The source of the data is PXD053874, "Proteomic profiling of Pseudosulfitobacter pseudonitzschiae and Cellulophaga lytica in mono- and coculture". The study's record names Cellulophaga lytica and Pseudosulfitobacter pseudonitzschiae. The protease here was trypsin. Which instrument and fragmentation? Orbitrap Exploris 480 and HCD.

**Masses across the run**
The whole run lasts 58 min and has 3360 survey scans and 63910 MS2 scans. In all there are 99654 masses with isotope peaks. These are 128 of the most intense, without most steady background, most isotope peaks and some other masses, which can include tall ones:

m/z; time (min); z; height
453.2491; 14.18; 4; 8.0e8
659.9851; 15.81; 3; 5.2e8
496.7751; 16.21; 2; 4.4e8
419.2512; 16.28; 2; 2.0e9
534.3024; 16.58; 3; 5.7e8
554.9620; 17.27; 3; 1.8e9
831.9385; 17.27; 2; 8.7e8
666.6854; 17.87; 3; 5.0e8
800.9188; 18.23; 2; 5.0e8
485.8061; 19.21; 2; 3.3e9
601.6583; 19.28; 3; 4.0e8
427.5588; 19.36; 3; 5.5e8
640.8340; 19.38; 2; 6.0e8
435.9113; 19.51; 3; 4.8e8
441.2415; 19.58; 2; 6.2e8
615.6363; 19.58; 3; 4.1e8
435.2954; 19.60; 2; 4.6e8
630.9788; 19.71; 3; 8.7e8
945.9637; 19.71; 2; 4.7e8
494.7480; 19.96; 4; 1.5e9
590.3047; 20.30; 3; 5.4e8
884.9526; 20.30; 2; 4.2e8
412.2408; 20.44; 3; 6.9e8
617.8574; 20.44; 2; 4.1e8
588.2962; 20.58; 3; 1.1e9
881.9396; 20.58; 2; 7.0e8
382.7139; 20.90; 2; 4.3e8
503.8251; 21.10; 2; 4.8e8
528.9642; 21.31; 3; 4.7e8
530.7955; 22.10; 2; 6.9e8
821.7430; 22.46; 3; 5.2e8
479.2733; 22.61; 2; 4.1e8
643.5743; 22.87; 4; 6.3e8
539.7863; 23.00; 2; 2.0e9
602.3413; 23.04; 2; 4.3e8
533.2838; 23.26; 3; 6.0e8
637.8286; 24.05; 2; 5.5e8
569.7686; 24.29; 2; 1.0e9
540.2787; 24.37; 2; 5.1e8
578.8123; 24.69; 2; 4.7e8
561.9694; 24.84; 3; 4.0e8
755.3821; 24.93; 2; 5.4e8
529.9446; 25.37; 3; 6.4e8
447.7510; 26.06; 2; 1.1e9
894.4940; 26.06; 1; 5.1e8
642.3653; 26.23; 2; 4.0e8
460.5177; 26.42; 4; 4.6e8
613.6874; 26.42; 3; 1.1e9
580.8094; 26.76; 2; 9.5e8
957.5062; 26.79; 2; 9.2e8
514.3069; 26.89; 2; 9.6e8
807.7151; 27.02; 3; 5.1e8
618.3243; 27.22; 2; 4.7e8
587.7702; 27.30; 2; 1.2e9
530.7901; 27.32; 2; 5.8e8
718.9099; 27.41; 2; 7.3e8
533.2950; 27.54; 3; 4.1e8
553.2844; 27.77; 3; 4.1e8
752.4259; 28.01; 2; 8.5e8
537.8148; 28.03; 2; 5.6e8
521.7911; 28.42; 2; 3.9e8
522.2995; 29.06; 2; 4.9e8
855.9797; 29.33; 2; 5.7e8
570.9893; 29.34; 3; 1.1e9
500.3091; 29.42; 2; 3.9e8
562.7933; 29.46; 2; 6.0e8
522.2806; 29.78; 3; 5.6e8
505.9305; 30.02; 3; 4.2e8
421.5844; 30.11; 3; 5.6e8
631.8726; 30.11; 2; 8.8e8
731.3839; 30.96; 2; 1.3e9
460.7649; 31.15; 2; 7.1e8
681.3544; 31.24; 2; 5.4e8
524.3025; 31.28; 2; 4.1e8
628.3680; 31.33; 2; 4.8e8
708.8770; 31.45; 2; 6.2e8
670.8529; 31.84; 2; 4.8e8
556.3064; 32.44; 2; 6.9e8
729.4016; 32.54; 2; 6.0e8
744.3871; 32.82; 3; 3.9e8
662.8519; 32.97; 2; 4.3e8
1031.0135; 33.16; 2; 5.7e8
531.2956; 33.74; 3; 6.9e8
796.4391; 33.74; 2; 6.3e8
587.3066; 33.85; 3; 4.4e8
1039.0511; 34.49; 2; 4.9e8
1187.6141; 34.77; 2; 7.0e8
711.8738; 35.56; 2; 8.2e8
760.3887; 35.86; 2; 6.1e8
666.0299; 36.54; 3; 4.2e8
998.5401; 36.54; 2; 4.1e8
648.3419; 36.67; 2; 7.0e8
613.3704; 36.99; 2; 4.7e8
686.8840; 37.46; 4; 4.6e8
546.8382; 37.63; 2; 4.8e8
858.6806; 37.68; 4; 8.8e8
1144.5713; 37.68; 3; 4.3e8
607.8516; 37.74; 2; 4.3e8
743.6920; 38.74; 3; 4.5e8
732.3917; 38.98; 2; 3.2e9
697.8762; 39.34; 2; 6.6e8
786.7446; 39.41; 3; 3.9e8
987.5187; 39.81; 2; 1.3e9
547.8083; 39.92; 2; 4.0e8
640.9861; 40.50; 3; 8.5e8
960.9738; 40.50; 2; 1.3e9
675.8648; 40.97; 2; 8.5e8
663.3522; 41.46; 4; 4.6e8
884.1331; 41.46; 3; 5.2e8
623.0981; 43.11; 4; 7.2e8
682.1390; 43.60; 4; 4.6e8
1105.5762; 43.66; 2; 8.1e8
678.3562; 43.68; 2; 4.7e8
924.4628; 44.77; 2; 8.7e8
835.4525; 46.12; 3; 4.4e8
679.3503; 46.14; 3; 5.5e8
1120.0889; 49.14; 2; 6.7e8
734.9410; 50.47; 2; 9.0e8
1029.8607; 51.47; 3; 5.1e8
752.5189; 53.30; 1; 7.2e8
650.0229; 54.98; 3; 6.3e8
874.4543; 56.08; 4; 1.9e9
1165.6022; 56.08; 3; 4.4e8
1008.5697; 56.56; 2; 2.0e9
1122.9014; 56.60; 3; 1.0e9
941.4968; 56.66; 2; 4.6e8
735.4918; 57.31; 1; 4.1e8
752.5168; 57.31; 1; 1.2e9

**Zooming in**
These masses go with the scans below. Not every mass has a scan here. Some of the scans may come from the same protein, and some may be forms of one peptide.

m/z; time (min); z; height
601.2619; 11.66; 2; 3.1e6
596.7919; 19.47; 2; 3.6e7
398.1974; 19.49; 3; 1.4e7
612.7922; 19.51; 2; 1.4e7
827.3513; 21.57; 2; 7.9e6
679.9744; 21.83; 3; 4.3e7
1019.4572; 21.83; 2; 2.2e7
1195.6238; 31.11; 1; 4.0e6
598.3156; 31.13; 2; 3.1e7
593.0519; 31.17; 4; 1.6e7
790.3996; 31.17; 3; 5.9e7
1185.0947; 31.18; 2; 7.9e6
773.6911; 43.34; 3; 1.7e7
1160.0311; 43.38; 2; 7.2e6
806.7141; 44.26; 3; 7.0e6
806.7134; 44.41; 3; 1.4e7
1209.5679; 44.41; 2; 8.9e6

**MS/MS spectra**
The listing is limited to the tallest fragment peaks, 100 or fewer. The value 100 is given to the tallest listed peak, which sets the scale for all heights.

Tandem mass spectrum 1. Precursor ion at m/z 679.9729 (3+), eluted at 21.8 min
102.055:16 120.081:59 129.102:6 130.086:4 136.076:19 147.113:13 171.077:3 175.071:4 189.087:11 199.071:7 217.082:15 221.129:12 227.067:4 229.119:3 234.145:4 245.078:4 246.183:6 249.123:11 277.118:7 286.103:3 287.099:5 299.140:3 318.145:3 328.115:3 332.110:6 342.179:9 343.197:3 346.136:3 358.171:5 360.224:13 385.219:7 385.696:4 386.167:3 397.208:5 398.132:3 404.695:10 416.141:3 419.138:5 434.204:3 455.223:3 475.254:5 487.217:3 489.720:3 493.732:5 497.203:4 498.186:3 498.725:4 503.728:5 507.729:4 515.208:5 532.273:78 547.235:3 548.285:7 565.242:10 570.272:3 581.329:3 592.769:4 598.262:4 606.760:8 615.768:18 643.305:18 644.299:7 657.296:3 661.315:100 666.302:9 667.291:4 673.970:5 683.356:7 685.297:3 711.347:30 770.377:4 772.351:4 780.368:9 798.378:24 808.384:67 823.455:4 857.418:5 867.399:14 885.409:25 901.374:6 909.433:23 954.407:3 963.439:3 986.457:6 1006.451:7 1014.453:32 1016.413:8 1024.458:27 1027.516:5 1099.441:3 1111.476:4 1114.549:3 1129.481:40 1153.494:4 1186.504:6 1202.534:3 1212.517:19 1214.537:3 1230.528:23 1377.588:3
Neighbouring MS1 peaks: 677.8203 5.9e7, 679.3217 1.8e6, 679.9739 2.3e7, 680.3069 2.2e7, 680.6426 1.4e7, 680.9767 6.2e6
Assignments:
- 102.055: imm(E)
- 120.081: imm(F)
- 129.102: y1-H2O
- 130.086: y1-NH3
- 136.076: imm(Y)
- 147.113: y1
- 175.071: internal SS
- 189.087: internal SE-CO
- 199.071: internal SE-H2O
- 217.082: internal SE
- 221.129: internal TF-CO
- 227.067: internal ED-H2O
- 229.119: b2
- 245.078: internal ED
- 246.183: y2
- 249.123: internal TF
- 277.118: internal FE
- 287.099: internal GDN
- 332.110: internal SED
- 343.197: y3-NH3
- 360.224: y3
- 385.219: b3
- 386.167: internal GDNV
- 404.695: y7++
- 416.141: internal EGDN
- 419.138: internal SSED
- 434.204: b7-H2O++
- 455.223: y8++
- 475.254: y4
- 498.725: b8-H2O++
- 503.728: y9-H2O++
- 507.729: b8++
- 532.273: y5
- 548.285: b4
- 565.242: b9++
- 598.262: internal DRYY
- 606.760: b10-H2O++
- 615.768: b10++
- 643.305: y6-H2O
- 661.315: y6
- 673.970: precursor-H2O+++
- 683.356: a5
- 711.347: b5
- 780.368: b6-H2O
- 798.378: b6
- 808.384: y7
- 857.418: a7
- 867.399: b7-H2O
- 885.409: b7
- 909.433: y8
- 954.407: y16-NH3++
- 986.457: a8
- 1006.451: y9-H2O
- 1014.453: b8
- 1024.458: y9
- 1111.476: b9-H2O
- 1129.481: b9
- 1153.494: y10
- 1202.534: a10
- 1212.517: b10-H2O
- 1230.528: b10
- 1377.588: b11
Best match: IDRYYSSEDTFEGDNVK, 0.99
Source protein: 4Fe-4S ferredoxin iron-sulfur binding domain-containing protein (Celly_1857, F0RCI3)

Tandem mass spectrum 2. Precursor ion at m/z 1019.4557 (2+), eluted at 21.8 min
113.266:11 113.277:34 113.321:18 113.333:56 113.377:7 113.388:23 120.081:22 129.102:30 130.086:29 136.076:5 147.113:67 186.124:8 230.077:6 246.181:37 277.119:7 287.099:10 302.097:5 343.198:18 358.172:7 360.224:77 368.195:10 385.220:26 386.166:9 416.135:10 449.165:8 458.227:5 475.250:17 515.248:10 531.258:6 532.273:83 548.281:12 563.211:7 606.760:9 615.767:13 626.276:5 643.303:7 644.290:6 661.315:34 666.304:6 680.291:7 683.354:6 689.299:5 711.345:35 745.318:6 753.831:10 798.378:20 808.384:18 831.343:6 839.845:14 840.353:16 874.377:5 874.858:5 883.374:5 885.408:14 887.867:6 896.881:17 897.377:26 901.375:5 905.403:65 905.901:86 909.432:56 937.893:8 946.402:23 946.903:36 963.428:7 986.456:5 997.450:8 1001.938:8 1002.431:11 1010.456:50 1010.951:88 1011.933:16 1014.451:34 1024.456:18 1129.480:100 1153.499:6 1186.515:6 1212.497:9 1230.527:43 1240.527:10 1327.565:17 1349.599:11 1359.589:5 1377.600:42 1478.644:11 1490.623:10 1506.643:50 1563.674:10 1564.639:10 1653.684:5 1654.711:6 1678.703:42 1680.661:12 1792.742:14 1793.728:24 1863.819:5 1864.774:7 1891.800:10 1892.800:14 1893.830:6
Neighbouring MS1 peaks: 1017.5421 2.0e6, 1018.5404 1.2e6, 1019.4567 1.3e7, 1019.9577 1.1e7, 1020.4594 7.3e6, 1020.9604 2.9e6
The same neutral mass as scan 1, in a different charge state and at about the same time. The peaks in common include that scan's y3, y4, y5, y6, y7, y8, y9 and y10.
Assignments:
- 120.081: imm(F)
- 129.102: y1-H2O
- 130.086: y1-NH3
- 136.076: imm(Y)
- 147.113: y1
- 230.077: internal DN
- 246.181: y2
- 277.119: internal FE
- 287.099: internal GDN
- 302.097: internal EGD
- 343.198: y3-NH3
- 360.224: y3
- 368.195: b3-NH3
- 385.220: b3
- 386.166: internal GDNV
- 449.165: internal FEGD
- 458.227: y4-NH3
- 475.250: y4
- 515.248: y5-NH3
- 531.258: b4-NH3
- 532.273: y5
- 548.281: b4
- 606.760: b10-H2O++
- 615.767: b10++
- 643.303: y6-H2O
- 644.290: y6-NH3
- 661.315: y6
- 680.291: b11-H2O++
- 683.354: a5
- 689.299: b11++
- 711.345: b5
- 798.378: b6
- 808.384: y7
- 839.845: b14++
- 840.353: b14++ isotope
- 885.408: b7
- 887.867: b15-H2O++
- 905.403: y15++
- 905.901: y15++ isotope
- 909.432: y8
- 937.893: b16-NH3++
- 946.402: b16++
- 946.903: b16++ isotope
- 986.456: a8
- 1010.456: precursor-H2O++
- 1010.951: precursor-NH3++
- 1014.451: b8
- 1024.456: y9
- 1129.480: b9
- 1153.499: y10
- 1230.527: b10
- 1240.527: y11
- 1327.565: y12
- 1349.599: a11
- 1359.589: b11-H2O
- 1377.600: b11
- 1478.644: a12
- 1490.623: y13
- 1506.643: b12
- 1653.684: y14
- 1792.742: b15
- 1891.800: b16
- 1892.800: b16 isotope
Best match: IDRYYSSEDTFEGDNVK, 0.99
Source protein: 4Fe-4S ferredoxin iron-sulfur binding domain-containing protein (Celly_1857, F0RCI3)

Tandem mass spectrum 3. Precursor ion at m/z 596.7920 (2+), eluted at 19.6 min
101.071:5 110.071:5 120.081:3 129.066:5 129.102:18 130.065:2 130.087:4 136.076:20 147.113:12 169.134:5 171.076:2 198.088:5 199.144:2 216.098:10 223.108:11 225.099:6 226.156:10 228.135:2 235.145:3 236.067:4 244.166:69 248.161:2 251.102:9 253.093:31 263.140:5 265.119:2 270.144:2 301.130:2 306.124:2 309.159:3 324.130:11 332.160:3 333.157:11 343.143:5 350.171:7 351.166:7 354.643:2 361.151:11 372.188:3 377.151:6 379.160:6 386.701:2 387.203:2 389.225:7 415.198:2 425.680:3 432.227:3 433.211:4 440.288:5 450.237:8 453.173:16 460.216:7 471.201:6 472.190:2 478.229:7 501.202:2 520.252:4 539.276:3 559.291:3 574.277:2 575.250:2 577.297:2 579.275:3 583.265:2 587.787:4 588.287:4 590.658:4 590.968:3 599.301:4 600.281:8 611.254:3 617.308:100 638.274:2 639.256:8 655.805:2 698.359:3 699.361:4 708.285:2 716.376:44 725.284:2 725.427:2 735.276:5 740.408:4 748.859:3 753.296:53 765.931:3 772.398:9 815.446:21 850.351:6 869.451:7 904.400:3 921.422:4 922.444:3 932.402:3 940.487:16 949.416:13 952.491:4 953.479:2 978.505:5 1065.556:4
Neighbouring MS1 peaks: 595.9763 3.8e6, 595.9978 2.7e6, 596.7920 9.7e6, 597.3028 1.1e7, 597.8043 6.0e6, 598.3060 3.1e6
Assignments:
- 110.071: imm(H)
- 129.102: y1-H2O
- 130.087: y1-NH3
- 147.113: y1
- 225.099: a2
- 226.156: y2-H2O
- 244.166: y2
- 253.093: b2
- 324.130: b3
- 377.151: b6++
- 425.680: b7++
- 440.288: y4
- 453.173: b4
- 539.276: y9++
- 587.787: precursor-H2O++
- 588.287: precursor-H2O++ isotope
- 611.254: a5
- 639.256: b5
- 740.408: y6
- 753.296: b6
- 850.351: b7
- 869.451: y7
- 921.422: a8
- 940.487: y8
- 949.416: b8
Best match: DHAEWNPVPK, 0.99
Source protein: 4Fe-4S ferredoxin iron-sulfur binding domain-containing protein (Celly_1857, F0RCI3)
Probably mixed in: GASYVVPMNQK, charge 2, m/z 597.30; its peaks: b2 129.066, b3 216.098, b4 379.160, b5 478.229, y4 520.252, b6 577.297, y5 617.308, y6 716.376, y7 815.446, y8 978.505

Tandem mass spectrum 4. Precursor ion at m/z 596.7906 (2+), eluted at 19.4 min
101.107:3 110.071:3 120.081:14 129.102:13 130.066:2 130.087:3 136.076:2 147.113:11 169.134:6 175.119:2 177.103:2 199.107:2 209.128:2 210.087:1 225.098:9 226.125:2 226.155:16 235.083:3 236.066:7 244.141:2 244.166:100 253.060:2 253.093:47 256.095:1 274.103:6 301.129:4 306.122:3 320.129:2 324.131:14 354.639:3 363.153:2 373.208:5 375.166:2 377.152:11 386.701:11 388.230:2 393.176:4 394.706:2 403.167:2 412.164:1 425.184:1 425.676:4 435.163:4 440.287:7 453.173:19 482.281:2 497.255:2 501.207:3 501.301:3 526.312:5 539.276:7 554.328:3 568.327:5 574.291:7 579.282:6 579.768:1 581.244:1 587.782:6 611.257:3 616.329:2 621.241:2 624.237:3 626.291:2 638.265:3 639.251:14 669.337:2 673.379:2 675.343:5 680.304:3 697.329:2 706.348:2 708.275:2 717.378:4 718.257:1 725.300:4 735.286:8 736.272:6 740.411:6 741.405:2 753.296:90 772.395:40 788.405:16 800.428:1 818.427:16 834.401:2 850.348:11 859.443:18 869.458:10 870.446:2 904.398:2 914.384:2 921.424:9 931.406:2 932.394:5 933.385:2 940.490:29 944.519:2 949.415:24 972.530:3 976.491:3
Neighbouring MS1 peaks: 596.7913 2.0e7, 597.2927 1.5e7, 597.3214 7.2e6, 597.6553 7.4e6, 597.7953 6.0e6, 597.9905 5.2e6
The same precursor as scan 3 and at about the same time. The peaks in common include that scan's b8, y1, y2, y4, y6, y7, y8 and y9++.
Assignments:
- 101.107: imm(K)
- 110.071: imm(H)
- 129.102: y1-H2O
- 130.087: y1-NH3
- 147.113: y1
- 225.098: a2
- 226.155: y2-H2O
- 235.083: b2-H2O
- 244.166: y2
- 253.093: b2
- 301.129: internal WN
- 306.122: b3-H2O
- 320.129: b5++
- 324.131: b3
- 377.152: b6++
- 425.676: b7++
- 435.163: b4-H2O
- 440.287: y4
- 453.173: b4
- 501.207: internal AEWN
- 539.276: y9++
- 554.328: y5
- 587.782: precursor-H2O++
- 611.257: a5
- 621.241: b5-H2O
- 639.251: b5
- 725.300: a6
- 735.286: b6-H2O
- 736.272: b6-NH3
- 740.411: y6
- 753.296: b6
- 850.348: b7
- 869.458: y7
- 921.424: a8
- 931.406: b8-H2O
- 932.394: b8-NH3
- 940.490: y8
- 949.415: b8
Best match: DHAEWNPVPK, 0.99
Source protein: 4Fe-4S ferredoxin iron-sulfur binding domain-containing protein (Celly_1857, F0RCI3)
Probably mixed in: ESGFPTGEGVGR, charge 2, m/z 596.78; its peaks: y1 175.119, b3 274.103, y4 388.230, y6 574.291, y7 675.343, y8 772.395, y10 976.491

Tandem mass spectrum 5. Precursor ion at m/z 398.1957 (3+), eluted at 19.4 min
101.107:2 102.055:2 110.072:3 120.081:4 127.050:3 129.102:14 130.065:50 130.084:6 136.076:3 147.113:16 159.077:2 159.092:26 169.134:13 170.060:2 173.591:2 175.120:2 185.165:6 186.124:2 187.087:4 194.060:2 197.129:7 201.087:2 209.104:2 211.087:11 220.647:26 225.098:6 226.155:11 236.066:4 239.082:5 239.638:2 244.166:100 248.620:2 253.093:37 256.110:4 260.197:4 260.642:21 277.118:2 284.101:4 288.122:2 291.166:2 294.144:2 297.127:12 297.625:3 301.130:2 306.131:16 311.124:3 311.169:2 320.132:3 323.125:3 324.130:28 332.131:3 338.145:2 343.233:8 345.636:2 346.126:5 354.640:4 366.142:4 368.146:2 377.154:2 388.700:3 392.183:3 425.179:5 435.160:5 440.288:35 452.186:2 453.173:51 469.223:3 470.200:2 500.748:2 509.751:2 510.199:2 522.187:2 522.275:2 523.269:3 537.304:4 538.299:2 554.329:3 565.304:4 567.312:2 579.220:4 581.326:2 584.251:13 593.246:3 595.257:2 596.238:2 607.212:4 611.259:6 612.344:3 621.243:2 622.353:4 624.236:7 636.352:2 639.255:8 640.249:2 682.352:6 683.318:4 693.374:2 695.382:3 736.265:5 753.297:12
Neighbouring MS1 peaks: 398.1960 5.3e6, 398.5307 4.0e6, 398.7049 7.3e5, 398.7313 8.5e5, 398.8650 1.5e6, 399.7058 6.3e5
Same neutral mass as scan 4, at another charge and at about the same time. Recurring here: that scan's b5, b5++, b6, b6++, y1, y2, y4 and y5.
Assignments:
- 101.107: imm(K)
- 102.055: imm(E)
- 110.072: imm(H)
- 127.050: b2++
- 129.102: y1-H2O
- 130.084: y1-NH3
- 147.113: y1
- 159.092: imm(W)
- 169.134: internal PV-CO
- 197.129: internal PV
- 201.087: internal AE
- 209.104: internal HA
- 220.647: y4++
- 225.098: a2
- 226.155: y2-H2O
- 244.166: y2
- 253.093: b2
- 301.130: internal WN
- 311.124: b5-H2O++
- 311.169: internal NPV
- 320.132: b5++
- 324.130: b3
- 338.145: internal HAE
- 343.233: y3
- 368.146: b6-H2O++
- 377.154: b6++
- 425.179: a4
- 435.160: b4-H2O
- 440.288: y4
- 453.173: b4
- 537.304: y5-NH3
- 554.329: y5
- 611.259: a5
- 621.243: b5-H2O
- 639.255: b5
- 736.265: b6-NH3
- 753.297: b6
Best match: DHAEWNPVPK, 0.99
Source protein: 4Fe-4S ferredoxin iron-sulfur binding domain-containing protein (Celly_1857, F0RCI3)

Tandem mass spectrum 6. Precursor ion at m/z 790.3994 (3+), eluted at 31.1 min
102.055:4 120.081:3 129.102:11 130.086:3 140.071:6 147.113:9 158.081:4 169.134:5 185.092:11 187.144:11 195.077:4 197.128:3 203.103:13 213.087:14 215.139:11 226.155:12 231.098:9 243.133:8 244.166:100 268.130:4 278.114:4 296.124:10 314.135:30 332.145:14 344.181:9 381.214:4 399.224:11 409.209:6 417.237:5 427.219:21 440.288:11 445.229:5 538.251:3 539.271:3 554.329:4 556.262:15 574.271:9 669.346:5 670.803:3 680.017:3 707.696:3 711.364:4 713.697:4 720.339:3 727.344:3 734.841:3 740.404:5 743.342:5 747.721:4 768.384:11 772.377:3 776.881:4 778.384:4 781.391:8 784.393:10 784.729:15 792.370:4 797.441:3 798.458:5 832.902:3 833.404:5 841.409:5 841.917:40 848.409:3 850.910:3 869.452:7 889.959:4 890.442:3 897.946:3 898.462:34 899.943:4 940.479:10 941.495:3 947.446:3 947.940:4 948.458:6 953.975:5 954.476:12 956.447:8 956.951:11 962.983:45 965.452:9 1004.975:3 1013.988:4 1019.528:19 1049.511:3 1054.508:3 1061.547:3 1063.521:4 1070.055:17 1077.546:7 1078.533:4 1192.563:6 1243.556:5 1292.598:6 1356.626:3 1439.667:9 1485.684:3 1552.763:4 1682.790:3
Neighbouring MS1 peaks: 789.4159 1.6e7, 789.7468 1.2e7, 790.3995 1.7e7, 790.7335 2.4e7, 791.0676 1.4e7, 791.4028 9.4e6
Against scan 3, this peptide measures about 1176.61 Da heavier. Recurring here: scan 3's y1, y2, y4, y6, y7, y8 and y9++. Shifted by that mass, divided by the ion's charge: that scan's b6++ to 965.452 (b16++ here), b7++ to 1013.988 (b17++ here).
Assignments:
- 102.055: a1
- 120.081: imm(F)
- 129.102: y1-H2O
- 130.086: y1-NH3
- 147.113: y1
- 169.134: internal PV-CO
- 187.144: internal TL-CO
- 197.128: internal PV
- 203.103: a2
- 213.087: b2-H2O
- 215.139: internal TL
- 226.155: y2-H2O
- 231.098: b2
- 243.133: internal LE
- 244.166: y2
- 314.135: b3-H2O
- 332.145: b3
- 344.181: internal TLE
- 417.237: a4
- 427.219: b4-H2O
- 440.288: y4
- 445.229: b4
- 539.271: y9++
- 554.329: y5
- 556.262: b5-H2O
- 574.271: b5
- 669.346: b6-H2O
- 680.017: y17+++
- 711.364: y12++
- 713.697: y18+++
- 740.404: y6
- 768.384: y13++
- 784.393: precursor-H2O+++
- 784.729: precursor-NH3+++
- 833.404: y14-NH3++
- 841.917: y14++
- 869.452: y7
- 898.462: y15++
- 940.479: y8
- 948.458: b8
- 953.975: y16-H2O++
- 954.476: y16-NH3++
- 956.447: b16-H2O++
- 956.951: b16-NH3++
- 962.983: y16++
- 965.452: b16++
- 1004.975: b17-H2O++
- 1013.988: b17++
- 1019.528: y17++
- 1049.511: b9
- 1054.508: b18-H2O++
- 1061.547: y18-NH3++
- 1063.521: b18++
- 1070.055: y18++
- 1077.546: y9
- 1192.563: y10
Best match: ETTLEIFNTKDHAEWNPVPK, 0.99
Source protein: 4Fe-4S ferredoxin iron-sulfur binding domain-containing protein (Celly_1857, F0RCI3)

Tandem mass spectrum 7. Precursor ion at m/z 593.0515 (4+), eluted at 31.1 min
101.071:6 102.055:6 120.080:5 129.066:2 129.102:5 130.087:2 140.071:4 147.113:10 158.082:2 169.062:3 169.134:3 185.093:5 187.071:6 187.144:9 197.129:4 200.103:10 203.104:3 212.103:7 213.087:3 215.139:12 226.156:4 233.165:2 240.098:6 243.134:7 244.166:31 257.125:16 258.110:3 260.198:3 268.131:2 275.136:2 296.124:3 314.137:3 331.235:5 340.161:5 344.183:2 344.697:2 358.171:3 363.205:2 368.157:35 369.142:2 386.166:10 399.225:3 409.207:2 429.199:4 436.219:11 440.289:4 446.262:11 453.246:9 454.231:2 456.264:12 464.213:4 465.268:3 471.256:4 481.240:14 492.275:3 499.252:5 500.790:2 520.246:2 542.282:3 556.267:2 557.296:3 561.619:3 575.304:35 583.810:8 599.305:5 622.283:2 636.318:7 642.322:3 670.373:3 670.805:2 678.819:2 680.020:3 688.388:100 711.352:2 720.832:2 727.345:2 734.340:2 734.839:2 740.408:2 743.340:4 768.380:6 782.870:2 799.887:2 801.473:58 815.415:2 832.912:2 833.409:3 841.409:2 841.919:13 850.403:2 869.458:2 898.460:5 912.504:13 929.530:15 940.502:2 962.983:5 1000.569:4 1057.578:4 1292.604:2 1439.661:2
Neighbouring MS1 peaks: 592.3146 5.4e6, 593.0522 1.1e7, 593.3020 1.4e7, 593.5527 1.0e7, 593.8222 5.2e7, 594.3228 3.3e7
The same neutral mass as scan 6, at another charge and at about the same time. Recurring here: scan 6's y6, y7, y12++, y13++, y14++, y15++, y16++ and y17+++.
Assignments:
- 102.055: a1
- 120.080: imm(F)
- 129.102: y1-H2O
- 130.087: y1-NH3
- 147.113: y1
- 203.104: a2
- 213.087: b2-H2O
- 226.156: y2-H2O
- 244.166: y2
- 314.137: b3-H2O
- 440.289: y4
- 556.267: b5-H2O
- 561.619: y14+++
- 599.305: y15+++
- 642.322: y16+++
- 680.020: y17+++
- 711.352: y12++
- 740.408: y6
- 768.380: y13++
- 832.912: y14-H2O++
- 833.409: y14-NH3++
- 841.919: y14++
- 869.458: y7
- 898.460: y15++
- 940.502: y8
- 962.983: y16++
Best match: ETTLEIFNTKDHAEWNPVPK, 0.99
Source protein: 4Fe-4S ferredoxin iron-sulfur binding domain-containing protein (Celly_1857, F0RCI3)
Probably mixed in: EGAQILEDALK, charge 2, m/z 593.82; its peaks: b2 187.071, b3 258.110, y2 260.198, y3 331.235, b4 386.166, y4 446.262, b5 499.252, y5 575.304, y6 688.388, y7 801.473, y8 929.530, y9 1000.569

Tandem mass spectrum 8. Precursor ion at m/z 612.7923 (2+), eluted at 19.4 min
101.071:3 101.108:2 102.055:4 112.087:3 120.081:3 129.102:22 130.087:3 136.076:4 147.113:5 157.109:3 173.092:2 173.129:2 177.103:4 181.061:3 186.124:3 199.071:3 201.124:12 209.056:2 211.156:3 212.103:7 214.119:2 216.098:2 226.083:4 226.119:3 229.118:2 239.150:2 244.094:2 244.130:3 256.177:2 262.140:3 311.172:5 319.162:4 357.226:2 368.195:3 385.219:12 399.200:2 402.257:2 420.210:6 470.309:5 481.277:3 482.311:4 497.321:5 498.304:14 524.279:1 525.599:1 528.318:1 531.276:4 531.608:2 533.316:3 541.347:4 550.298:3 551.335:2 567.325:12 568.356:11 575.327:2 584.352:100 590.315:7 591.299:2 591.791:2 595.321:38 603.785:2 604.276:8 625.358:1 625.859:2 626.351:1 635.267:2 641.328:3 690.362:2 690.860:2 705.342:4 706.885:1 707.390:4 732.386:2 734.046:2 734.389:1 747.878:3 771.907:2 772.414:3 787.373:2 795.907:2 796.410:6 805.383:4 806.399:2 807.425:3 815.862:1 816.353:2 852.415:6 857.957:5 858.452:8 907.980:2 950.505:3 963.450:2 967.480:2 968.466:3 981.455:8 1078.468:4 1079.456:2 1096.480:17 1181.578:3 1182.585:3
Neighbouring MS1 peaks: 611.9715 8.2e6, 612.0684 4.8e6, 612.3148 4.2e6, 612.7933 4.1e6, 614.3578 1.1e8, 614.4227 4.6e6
Assignments:
- 101.108: a1
- 102.055: imm(E)
- 120.081: imm(F)
- 129.102: y1-H2O
- 130.087: y1-NH3
- 147.113: y1
- 226.119: b2-H2O
- 244.130: b2
- 262.140: y2
- 319.162: y3
- 420.210: y4
- 590.315: y6
- 603.785: precursor-H2O++
- 604.276: precursor-NH3++
- 635.267: b5
- 705.342: y7
- 852.415: y8
- 963.450: b9
- 981.455: y9
- 1078.468: b10
- 1079.456: y10-NH3
- 1096.480: y10
Best match: KDEFDGLTGDK, 0.99
Source protein: 4Fe-4S ferredoxin iron-sulfur binding domain-containing protein (Celly_1857, F0RCI3)

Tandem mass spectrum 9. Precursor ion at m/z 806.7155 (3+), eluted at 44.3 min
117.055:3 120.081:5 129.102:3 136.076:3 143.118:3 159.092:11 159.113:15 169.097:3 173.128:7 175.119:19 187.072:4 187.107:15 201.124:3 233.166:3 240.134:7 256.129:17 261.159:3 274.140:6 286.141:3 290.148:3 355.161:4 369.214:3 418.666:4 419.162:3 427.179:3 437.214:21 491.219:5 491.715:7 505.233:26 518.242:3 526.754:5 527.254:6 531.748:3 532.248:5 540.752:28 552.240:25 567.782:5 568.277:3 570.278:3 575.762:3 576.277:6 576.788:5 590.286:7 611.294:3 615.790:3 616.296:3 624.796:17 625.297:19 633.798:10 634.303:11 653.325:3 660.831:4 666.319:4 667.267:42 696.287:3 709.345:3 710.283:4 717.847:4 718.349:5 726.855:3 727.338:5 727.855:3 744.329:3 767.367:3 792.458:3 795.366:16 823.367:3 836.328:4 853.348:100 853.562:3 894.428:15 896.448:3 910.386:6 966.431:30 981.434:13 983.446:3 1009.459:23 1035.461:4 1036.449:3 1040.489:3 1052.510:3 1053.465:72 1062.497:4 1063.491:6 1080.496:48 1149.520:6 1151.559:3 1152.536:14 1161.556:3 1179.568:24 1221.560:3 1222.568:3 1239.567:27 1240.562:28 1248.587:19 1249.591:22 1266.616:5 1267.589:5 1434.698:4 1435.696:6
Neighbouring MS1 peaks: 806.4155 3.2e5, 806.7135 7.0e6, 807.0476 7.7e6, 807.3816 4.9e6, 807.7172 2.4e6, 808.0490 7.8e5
Assignments:
- 120.081: imm(F)
- 159.092: imm(W)
- 159.113: a2
- 169.097: b2-H2O
- 173.128: internal SL-CO
- 175.119: y1
- 187.072: internal DA
- 187.107: b2
- 201.124: internal SL
- 256.129: internal SVS-H2O
- 274.140: internal SVS
- 286.141: internal VDA
- 290.148: y2
- 418.666: y6-NH3++
- 427.179: y6++
- 437.214: y3
- 505.233: b9++
- 531.748: b10-H2O++
- 532.248: b10-NH3++
- 540.752: b10++
- 552.240: y4
- 590.286: b11++
- 624.796: b12-H2O++
- 625.297: b12-NH3++
- 633.798: b12++
- 634.303: b12++ isotope
- 666.319: b6
- 667.267: y5
- 717.847: b14-H2O++
- 718.349: b14-NH3++
- 726.855: b14++
- 767.367: a7
- 795.366: b7
- 836.328: y6-NH3
- 853.348: y6
- 894.428: b8
- 966.431: y7
- 1009.459: b9
- 1035.461: y8-H2O
- 1036.449: y8-NH3
- 1053.465: y8
- 1062.497: b10-H2O
- 1080.496: b10
- 1152.536: y9
- 1161.556: b11-H2O
- 1179.568: b11
- 1221.560: y10-H2O
- 1222.568: y10-H2O isotope
- 1239.567: y10
- 1240.562: y10 isotope
- 1248.587: b12-H2O
- 1249.591: b12-NH3
- 1266.616: b12
- 1434.698: b14-H2O
- 1435.696: b14-H2O isotope
Best match: VSLDHNEVDAVSVSLWDDFDR, 0.99
Source protein: 4Fe-4S ferredoxin iron-sulfur binding domain-containing protein (Celly_1857, F0RCI3)

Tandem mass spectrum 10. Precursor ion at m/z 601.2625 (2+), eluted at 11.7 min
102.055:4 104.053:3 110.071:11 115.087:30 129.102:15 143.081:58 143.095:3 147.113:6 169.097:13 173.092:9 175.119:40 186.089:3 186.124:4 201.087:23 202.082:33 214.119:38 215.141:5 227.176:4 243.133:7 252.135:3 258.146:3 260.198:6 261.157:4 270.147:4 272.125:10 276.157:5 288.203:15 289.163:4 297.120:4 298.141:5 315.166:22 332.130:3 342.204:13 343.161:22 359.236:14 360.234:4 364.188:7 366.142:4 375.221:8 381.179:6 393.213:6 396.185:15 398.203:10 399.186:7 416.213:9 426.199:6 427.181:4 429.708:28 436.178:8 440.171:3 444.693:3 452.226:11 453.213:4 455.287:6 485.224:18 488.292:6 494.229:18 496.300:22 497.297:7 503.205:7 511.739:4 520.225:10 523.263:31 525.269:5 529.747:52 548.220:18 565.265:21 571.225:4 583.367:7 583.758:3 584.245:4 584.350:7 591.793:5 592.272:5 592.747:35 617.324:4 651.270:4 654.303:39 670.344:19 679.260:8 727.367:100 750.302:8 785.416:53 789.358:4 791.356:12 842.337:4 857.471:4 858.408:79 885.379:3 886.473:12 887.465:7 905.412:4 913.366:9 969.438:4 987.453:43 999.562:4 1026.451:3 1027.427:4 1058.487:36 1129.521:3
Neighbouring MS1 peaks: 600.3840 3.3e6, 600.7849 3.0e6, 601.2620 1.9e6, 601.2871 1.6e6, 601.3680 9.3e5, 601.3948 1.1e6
Assignments:
- 104.053: imm(M)
- 110.071: imm(H)
- 175.119: y1
- 289.163: y2
- 297.120: b3
- 396.185: y6++
- 444.693: y7-NH3++
- 452.226: y3
- 453.213: y7++
- 520.225: a5
- 523.263: y4
- 548.220: b5
- 592.747: precursor-NH3++
- 651.270: a6
- 654.303: y5
- 679.260: b6
- 750.302: b7
- 791.356: y6
- 905.412: y7
- 913.366: b8
Best match: (pyro)-QGQNHMAYNR, 0.99
Source protein: 4Fe-4S ferredoxin iron-sulfur binding domain-containing protein (Celly_1857, F0RCI3)

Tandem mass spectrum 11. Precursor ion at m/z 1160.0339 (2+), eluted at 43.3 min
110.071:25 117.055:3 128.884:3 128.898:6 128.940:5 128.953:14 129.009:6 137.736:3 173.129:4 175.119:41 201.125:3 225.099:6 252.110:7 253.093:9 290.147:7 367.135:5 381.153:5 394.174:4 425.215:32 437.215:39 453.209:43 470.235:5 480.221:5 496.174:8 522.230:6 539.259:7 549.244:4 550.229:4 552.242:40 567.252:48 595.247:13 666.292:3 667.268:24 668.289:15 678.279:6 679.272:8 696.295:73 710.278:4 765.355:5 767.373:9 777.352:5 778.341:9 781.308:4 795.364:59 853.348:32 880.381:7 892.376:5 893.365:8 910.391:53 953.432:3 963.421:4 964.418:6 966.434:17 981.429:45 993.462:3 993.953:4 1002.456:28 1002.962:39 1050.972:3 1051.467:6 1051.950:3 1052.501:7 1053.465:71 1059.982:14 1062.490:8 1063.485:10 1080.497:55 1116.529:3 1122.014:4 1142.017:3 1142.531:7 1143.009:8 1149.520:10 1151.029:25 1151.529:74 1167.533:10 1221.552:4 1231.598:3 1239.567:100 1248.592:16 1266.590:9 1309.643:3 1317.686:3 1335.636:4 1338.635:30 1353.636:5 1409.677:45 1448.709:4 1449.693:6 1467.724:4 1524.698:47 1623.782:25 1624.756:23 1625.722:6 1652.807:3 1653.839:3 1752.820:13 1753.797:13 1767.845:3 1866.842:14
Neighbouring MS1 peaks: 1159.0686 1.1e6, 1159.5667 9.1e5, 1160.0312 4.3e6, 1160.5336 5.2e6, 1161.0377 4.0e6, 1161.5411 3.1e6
Compared with scan 9, this peptide measures about 99.07 Da lighter. Shared peaks include scan 9's y2, y3, y4, y5, y6, y7, y8 and y10. Shifted by that mass: scan 9's b6 to 567.252 (b5 here), b7 to 696.295 (b6 here), b8 to 795.364 (b7 here), b9 to 910.391 (b8 here), b10 to 981.429 (b9 here).
Assignments:
- 110.071: imm(H)
- 173.129: a2
- 175.119: y1
- 201.125: b2
- 225.099: internal DH-CO
- 252.110: internal HN
- 253.093: internal DH
- 290.147: y2
- 367.135: internal DHN
- 381.153: internal HNE
- 425.215: a4
- 437.215: y3
- 453.209: b4
- 480.221: internal LDHN
- 539.259: a5
- 549.244: b5-H2O
- 550.229: b5-NH3
- 552.242: y4
- 567.252: b5
- 667.268: y5
- 678.279: b6-H2O
- 679.272: b6-NH3
- 696.295: b6
- 767.373: a7
- 777.352: b7-H2O
- 778.341: b7-NH3
- 795.364: b7
- 853.348: y6
- 892.376: b8-H2O
- 893.365: b8-NH3
- 910.391: b8
- 953.432: a9
- 963.421: b9-H2O
- 966.434: y7
- 981.429: b9
- 993.462: y17-H2O++
- 993.953: y17-NH3++
- 1002.456: y17++
- 1002.962: y17++ isotope
- 1050.972: y18-H2O++
- 1051.467: y18-NH3++
- 1052.501: a10
- 1053.465: y8
- 1059.982: y18++
- 1062.490: b10-H2O
- 1063.485: b10-H2O isotope
- 1080.497: b10
- 1149.520: b11-H2O
- 1151.029: precursor-H2O++
- 1151.529: precursor-NH3++
- 1167.533: b11
- 1221.552: y10-H2O
- 1239.567: y10
- 1248.592: b12-H2O
- 1266.590: b12
- 1338.635: y11
- 1353.636: b13
- 1409.677: y12
- 1448.709: b14-H2O
- 1449.693: b14-NH3
- 1524.698: y13
- 1623.782: y14
- 1652.807: b15
- 1752.820: y15
- 1866.842: y16
Best match: SLDHNEVDAVSVSLWDDFDR, 0.99
Source protein: 4Fe-4S ferredoxin iron-sulfur binding domain-containing protein (Celly_1857, F0RCI3)

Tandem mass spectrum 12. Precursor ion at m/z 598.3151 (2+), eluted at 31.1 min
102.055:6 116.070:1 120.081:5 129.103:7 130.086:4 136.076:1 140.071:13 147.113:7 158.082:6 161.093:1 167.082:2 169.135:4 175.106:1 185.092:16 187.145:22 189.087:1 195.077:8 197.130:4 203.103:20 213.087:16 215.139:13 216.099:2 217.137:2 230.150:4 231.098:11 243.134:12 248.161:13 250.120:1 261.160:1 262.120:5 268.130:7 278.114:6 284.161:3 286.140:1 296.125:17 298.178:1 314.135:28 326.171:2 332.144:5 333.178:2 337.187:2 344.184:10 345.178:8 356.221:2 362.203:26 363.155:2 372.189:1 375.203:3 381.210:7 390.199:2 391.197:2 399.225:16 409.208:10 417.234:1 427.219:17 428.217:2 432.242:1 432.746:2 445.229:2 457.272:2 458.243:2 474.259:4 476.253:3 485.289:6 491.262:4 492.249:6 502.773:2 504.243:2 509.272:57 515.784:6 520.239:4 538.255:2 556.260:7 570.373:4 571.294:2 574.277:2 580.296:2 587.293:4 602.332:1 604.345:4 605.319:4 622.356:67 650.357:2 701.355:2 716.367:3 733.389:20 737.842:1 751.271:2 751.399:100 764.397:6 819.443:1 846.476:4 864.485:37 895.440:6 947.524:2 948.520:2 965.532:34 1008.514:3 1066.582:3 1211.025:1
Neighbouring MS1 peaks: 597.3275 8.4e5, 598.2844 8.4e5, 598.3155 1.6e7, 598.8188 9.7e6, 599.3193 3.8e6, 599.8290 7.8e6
Compared with scan 6, the neutral mass is about 1173.56 Da lighter. Shared peaks include that scan's b2, b3, b4, b5 and y1. Shifted by that mass, divided by the ion's charge: scan 6's y17++ to 432.746 (y7++ here).
Assignments:
- 102.055: a1
- 120.081: imm(F)
- 129.103: y1-H2O
- 130.086: y1-NH3
- 147.113: y1
- 187.145: internal TL-CO
- 197.130: internal TL-H2O
- 203.103: a2
- 213.087: b2-H2O
- 215.139: internal TL
- 216.099: internal NT
- 230.150: y2-H2O
- 231.098: b2
- 243.134: internal LE
- 248.161: y2
- 261.160: internal IF
- 262.120: internal FN
- 314.135: b3-H2O
- 326.171: internal TLE-H2O
- 332.144: b3
- 344.184: internal TLE
- 345.178: y3-NH3
- 356.221: internal LEI
- 362.203: y3
- 375.203: internal IFN
- 417.234: a4
- 427.219: b4-H2O
- 432.746: y7++
- 445.229: b4
- 474.259: y8-H2O++
- 476.253: internal IFNT
- 491.262: y4-H2O
- 492.249: y4-NH3
- 504.243: internal EIFN
- 509.272: y4
- 556.260: b5-H2O
- 574.277: b5
- 604.345: y5-H2O
- 622.356: y5
- 733.389: y6-H2O
- 751.399: y6
- 846.476: y7-H2O
- 864.485: y7
- 947.524: y8-H2O
- 948.520: y8-H2O isotope
- 965.532: y8
- 1066.582: y9
Best match: ETTLEIFNTK, 0.99
Source protein: 4Fe-4S ferredoxin iron-sulfur binding domain-containing protein (Celly_1857, F0RCI3)
Probably mixed in: STLMNAFVGEK, charge 2, m/z 598.80; its peaks: b2 189.087, y3 333.178, y4 432.242, y7 764.397, y8 895.440, y9 1008.514

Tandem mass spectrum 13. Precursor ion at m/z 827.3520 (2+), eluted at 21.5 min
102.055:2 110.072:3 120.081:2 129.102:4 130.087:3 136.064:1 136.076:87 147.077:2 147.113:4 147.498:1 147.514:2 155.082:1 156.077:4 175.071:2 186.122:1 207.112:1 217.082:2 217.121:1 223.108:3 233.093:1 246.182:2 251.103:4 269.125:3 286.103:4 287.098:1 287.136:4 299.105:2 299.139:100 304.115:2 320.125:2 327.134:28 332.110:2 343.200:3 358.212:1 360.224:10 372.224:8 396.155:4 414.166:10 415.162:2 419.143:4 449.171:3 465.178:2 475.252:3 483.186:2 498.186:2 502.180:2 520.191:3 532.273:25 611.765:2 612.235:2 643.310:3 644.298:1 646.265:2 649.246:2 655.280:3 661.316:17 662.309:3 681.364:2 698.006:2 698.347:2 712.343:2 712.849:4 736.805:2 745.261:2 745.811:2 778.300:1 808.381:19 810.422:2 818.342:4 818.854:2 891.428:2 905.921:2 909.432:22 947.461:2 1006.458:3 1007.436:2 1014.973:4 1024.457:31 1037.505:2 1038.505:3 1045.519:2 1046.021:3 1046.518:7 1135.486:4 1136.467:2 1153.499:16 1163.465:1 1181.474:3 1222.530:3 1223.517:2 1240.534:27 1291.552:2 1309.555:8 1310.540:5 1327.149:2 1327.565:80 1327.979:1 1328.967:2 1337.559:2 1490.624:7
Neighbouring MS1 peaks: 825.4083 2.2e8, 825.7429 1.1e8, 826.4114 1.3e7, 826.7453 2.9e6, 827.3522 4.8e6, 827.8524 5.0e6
Relative to scan 2, this peptide measures about 384.21 Da lighter. Recurring here: that scan's y6, y7, y8, y9, y10, y11, y12 and y13. Moved by the same mass: scan 2's b5 to 327.134 (b2 here), b6 to 414.166 (b3 here), b9 to 745.261 (b6 here).
Assignments:
- 102.055: imm(E)
- 120.081: imm(F)
- 129.102: y1-H2O
- 130.087: y1-NH3
- 136.076: imm(Y)
- 147.077: internal SS-CO
- 147.113: y1
- 175.071: internal SS
- 217.082: internal SE
- 223.108: internal YS-CO
- 233.093: internal YS-H2O
- 246.182: y2
- 251.103: internal YS
- 286.103: internal SSE-H2O
- 287.098: internal GDN
- 299.139: a2
- 304.115: internal SSE
- 327.134: b2
- 332.110: internal SED
- 343.200: y3-NH3
- 360.224: y3
- 396.155: b3-H2O
- 414.166: b3
- 419.143: internal SSED
- 475.252: y4
- 483.186: b4-H2O
- 532.273: y5
- 611.765: y11-H2O++
- 612.235: b5-H2O
- 643.310: y6-H2O
- 655.280: y12-H2O++
- 661.316: y6
- 736.805: y13-H2O++
- 745.261: b6
- 745.811: y13++
- 808.381: y7
- 818.342: precursor-H2O++
- 891.428: y8-H2O
- 909.432: y8
- 1007.436: y9-NH3
- 1024.457: y9
- 1135.486: y10-H2O
- 1136.467: y10-NH3
- 1153.499: y10
- 1222.530: y11-H2O
- 1223.517: y11-NH3
- 1240.534: y11
- 1309.555: y12-H2O
- 1310.540: y12-NH3
- 1327.565: y12
- 1490.624: y13
Best match: YYSSEDTFEGDNVK, 0.99
Source protein: 4Fe-4S ferredoxin iron-sulfur binding domain-containing protein (Celly_1857, F0RCI3)

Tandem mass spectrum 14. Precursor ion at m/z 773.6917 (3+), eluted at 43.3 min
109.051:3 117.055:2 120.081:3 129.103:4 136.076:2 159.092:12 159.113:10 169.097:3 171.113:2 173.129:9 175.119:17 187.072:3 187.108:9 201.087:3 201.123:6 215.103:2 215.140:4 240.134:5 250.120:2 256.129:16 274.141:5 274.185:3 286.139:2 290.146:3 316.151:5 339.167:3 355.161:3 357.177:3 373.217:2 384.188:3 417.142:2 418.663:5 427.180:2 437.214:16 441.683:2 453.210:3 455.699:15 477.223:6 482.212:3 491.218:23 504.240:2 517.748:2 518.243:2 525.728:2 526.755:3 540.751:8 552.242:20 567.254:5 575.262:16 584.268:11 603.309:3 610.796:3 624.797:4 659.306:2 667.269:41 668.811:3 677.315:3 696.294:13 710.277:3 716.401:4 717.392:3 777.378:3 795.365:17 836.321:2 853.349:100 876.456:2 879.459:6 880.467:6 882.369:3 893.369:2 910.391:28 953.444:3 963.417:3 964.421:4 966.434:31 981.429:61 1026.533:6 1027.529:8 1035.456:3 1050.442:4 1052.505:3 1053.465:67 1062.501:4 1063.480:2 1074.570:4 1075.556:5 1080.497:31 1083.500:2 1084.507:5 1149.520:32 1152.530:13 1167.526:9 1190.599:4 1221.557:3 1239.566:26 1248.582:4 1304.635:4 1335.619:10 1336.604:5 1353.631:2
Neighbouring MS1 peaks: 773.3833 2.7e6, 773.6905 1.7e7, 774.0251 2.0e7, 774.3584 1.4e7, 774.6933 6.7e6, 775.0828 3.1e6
Same neutral mass as scan 11, at another charge and at about the same time. The peaks in common include scan 11's y2, y3, y4, y5, y6, y7, y8 and y10.
Assignments:
- 120.081: imm(F)
- 159.092: imm(W)
- 159.113: internal VS-CO
- 169.097: internal VS-H2O
- 171.113: internal AV
- 173.129: a2
- 175.119: y1
- 187.072: internal DA
- 187.108: internal VS
- 201.123: b2
- 215.103: internal VD
- 256.129: internal SVS-H2O
- 274.141: internal SVS
- 286.139: internal VDA
- 290.146: y2
- 316.151: b3
- 417.142: internal WDD
- 418.663: y6-NH3++
- 427.180: y6++
- 437.214: y3
- 453.210: b4
- 455.699: b8++
- 482.212: b9-H2O++
- 491.218: b9++
- 540.751: b10++
- 552.242: y4
- 567.254: b5
- 575.262: b11-H2O++
- 584.268: b11++
- 624.797: b12-H2O++
- 667.269: y5
- 668.811: b13-NH3++
- 677.315: b13++
- 696.294: b6
- 795.365: b7
- 836.321: y6-NH3
- 853.349: y6
- 893.369: b8-NH3
- 910.391: b8
- 963.417: b9-H2O
- 966.434: y7
- 981.429: b9
- 1035.456: y8-H2O
- 1052.505: a10
- 1053.465: y8
- 1063.480: b10-NH3
- 1080.497: b10
- 1149.520: b11-H2O
- 1152.530: y9
- 1167.526: b11
- 1221.557: y10-H2O
- 1239.566: y10
- 1248.582: b12-H2O
- 1335.619: b13-H2O
- 1336.604: b13-NH3
- 1353.631: b13
Best match: SLDHNEVDAVSVSLWDDFDR, 0.99
Source protein: 4Fe-4S ferredoxin iron-sulfur binding domain-containing protein (Celly_1857, F0RCI3)

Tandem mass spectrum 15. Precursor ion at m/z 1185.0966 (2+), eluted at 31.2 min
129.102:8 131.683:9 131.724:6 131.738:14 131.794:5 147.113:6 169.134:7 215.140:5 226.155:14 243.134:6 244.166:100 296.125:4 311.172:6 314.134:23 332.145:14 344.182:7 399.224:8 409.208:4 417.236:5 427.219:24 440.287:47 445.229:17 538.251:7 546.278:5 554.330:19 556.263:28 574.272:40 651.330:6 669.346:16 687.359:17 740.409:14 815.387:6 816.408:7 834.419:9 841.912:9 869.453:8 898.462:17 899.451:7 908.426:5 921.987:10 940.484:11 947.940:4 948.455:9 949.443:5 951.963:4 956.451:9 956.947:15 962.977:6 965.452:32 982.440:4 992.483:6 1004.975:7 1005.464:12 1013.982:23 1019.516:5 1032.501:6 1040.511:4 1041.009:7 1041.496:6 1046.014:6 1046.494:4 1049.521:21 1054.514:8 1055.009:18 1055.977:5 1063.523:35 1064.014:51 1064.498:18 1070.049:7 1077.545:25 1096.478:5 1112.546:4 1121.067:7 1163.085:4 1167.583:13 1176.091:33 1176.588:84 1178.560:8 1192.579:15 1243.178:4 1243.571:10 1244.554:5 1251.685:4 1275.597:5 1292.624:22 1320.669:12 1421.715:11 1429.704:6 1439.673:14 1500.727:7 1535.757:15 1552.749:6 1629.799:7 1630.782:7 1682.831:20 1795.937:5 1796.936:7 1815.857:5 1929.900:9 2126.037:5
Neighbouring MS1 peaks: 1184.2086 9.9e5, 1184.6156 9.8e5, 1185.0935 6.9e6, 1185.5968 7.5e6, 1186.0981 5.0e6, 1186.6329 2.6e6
Same neutral mass as scan 7, at another charge and at about the same time. Shared peaks include scan 7's y2, y4, y6, y7, y8, y14++, y15++ and y16++.
Assignments:
- 129.102: y1-H2O
- 147.113: y1
- 215.140: internal TL
- 226.155: y2-H2O
- 243.134: internal LE
- 244.166: y2
- 311.172: internal NPV
- 314.134: b3-H2O
- 332.145: b3
- 344.182: internal TLE
- 417.236: a4
- 427.219: b4-H2O
- 440.287: y4
- 445.229: b4
- 546.278: a5
- 554.330: y5
- 556.263: b5-H2O
- 574.272: b5
- 669.346: b6-H2O
- 687.359: b6
- 740.409: y6
- 815.387: b14++
- 816.408: b7-H2O
- 834.419: b7
- 841.912: y14++
- 869.453: y7
- 898.462: y15++
- 908.426: b15++
- 940.484: y8
- 948.455: b8
- 956.451: b16-H2O++
- 956.947: b16-NH3++
- 962.977: y16++
- 965.452: b16++
- 1004.975: b17-H2O++
- 1005.464: b17-NH3++
- 1013.982: b17++
- 1019.516: y17++
- 1032.501: b9-NH3
- 1049.521: b9
- 1054.514: b18-H2O++
- 1055.009: b18-NH3++
- 1063.523: b18++
- 1070.049: y18++
- 1077.545: y9
- 1176.091: precursor-H2O++
- 1176.588: precursor-NH3++
- 1192.579: y10
- 1275.597: b11-NH3
- 1292.624: b11
- 1320.669: y11
- 1421.715: y12
- 1429.704: b12
- 1500.727: b13
- 1535.757: y13
- 1629.799: b14
- 1682.831: y14
- 1795.937: y15
- 1796.936: y15 isotope
- 1815.857: b15
- 1929.900: b16
- 2126.037: b18
Best match: ETTLEIFNTKDHAEWNPVPK, 0.99
Source protein: 4Fe-4S ferredoxin iron-sulfur binding domain-containing protein (Celly_1857, F0RCI3)

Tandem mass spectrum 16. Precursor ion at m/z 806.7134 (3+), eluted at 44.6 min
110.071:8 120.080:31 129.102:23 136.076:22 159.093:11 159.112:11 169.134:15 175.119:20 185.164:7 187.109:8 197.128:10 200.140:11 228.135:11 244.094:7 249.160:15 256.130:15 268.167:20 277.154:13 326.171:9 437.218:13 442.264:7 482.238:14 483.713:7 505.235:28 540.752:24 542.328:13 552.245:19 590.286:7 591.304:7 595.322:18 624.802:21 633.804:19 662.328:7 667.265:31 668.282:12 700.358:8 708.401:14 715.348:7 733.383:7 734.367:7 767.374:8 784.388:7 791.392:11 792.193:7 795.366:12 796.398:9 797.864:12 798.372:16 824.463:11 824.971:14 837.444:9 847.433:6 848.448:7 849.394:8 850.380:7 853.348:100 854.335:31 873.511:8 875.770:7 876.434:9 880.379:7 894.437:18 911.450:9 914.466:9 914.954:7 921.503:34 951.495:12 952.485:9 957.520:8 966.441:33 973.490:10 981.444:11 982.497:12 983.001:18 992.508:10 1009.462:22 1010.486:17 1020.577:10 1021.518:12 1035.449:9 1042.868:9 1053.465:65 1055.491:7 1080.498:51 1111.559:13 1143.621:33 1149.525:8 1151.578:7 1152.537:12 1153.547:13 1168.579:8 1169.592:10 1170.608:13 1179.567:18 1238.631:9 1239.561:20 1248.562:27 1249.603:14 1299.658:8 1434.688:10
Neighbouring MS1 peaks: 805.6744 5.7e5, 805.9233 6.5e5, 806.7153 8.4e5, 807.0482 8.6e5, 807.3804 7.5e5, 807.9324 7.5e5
The same precursor as scan 9 and at about the same time. The peaks in common include scan 9's y3, y4, y5, y6, y7, y8, y9 and y10.
Assignments:
- 110.071: imm(H)
- 120.080: imm(F)
- 159.093: imm(W)
- 159.112: a2
- 175.119: y1
- 187.109: b2
- 244.094: internal NE
- 437.218: y3
- 483.713: y7++
- 505.235: b9++
- 540.752: b10++
- 552.245: y4
- 590.286: b11++
- 624.802: b12-H2O++
- 633.804: b12++
- 667.265: y5
- 767.374: a7
- 795.366: b7
- 853.348: y6
- 876.434: b16++
- 894.437: b8
- 966.441: y7
- 1009.462: b9
- 1035.449: y8-H2O
- 1053.465: y8
- 1080.498: b10
- 1151.578: a11
- 1152.537: y9
- 1153.547: y9 isotope
- 1179.567: b11
- 1239.561: y10
- 1434.688: b14-H2O
Best match: VSLDHNEVDAVSVSLWDDFDR, 0.99
Source protein: 4Fe-4S ferredoxin iron-sulfur binding domain-containing protein (Celly_1857, F0RCI3)

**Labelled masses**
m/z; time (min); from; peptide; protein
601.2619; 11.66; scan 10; (pyro)-QGQNHMAYNR; 4Fe-4S ferredoxin iron-sulfur binding domain-containing protein (F0RCI3)
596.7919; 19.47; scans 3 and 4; DHAEWNPVPK; 4Fe-4S ferredoxin iron-sulfur binding domain-containing protein (F0RCI3)
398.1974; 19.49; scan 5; DHAEWNPVPK; 4Fe-4S ferredoxin iron-sulfur binding domain-containing protein (F0RCI3)
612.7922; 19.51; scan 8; KDEFDGLTGDK; 4Fe-4S ferredoxin iron-sulfur binding domain-containing protein (F0RCI3)
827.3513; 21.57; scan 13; YYSSEDTFEGDNVK; 4Fe-4S ferredoxin iron-sulfur binding domain-containing protein (F0RCI3)
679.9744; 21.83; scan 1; IDRYYSSEDTFEGDNVK; 4Fe-4S ferredoxin iron-sulfur binding domain-containing protein (F0RCI3)
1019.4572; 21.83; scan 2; IDRYYSSEDTFEGDNVK; 4Fe-4S ferredoxin iron-sulfur binding domain-containing protein (F0RCI3)
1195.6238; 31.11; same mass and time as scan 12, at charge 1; ETTLEIFNTK; 4Fe-4S ferredoxin iron-sulfur binding domain-containing protein (F0RCI3)
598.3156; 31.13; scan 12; ETTLEIFNTK; 4Fe-4S ferredoxin iron-sulfur binding domain-containing protein (F0RCI3)
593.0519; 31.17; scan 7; ETTLEIFNTKDHAEWNPVPK; 4Fe-4S ferredoxin iron-sulfur binding domain-containing protein (F0RCI3)
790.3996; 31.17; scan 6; ETTLEIFNTKDHAEWNPVPK; 4Fe-4S ferredoxin iron-sulfur binding domain-containing protein (F0RCI3)
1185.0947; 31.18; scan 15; ETTLEIFNTKDHAEWNPVPK; 4Fe-4S ferredoxin iron-sulfur binding domain-containing protein (F0RCI3)
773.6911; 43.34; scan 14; SLDHNEVDAVSVSLWDDFDR; 4Fe-4S ferredoxin iron-sulfur binding domain-containing protein (F0RCI3)
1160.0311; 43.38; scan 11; SLDHNEVDAVSVSLWDDFDR; 4Fe-4S ferredoxin iron-sulfur binding domain-containing protein (F0RCI3)
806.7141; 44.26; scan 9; VSLDHNEVDAVSVSLWDDFDR; 4Fe-4S ferredoxin iron-sulfur binding domain-containing protein (F0RCI3)
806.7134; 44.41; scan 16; VSLDHNEVDAVSVSLWDDFDR; 4Fe-4S ferredoxin iron-sulfur binding domain-containing protein (F0RCI3)
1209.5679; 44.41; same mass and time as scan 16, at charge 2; VSLDHNEVDAVSVSLWDDFDR; 4Fe-4S ferredoxin iron-sulfur binding domain-containing protein (F0RCI3)

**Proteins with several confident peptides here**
- Scans 1, 2, 3, 4, 5, 6, 7, 8, 9, 10, 11, 12, 13, 14, 15 and 16: 9 peptides of 4Fe-4S ferredoxin iron-sulfur binding domain-containing protein (Celly_1857, F0RCI3). These scans cover residues 726-766, 816-843 and 890-899 of its 1041 residues.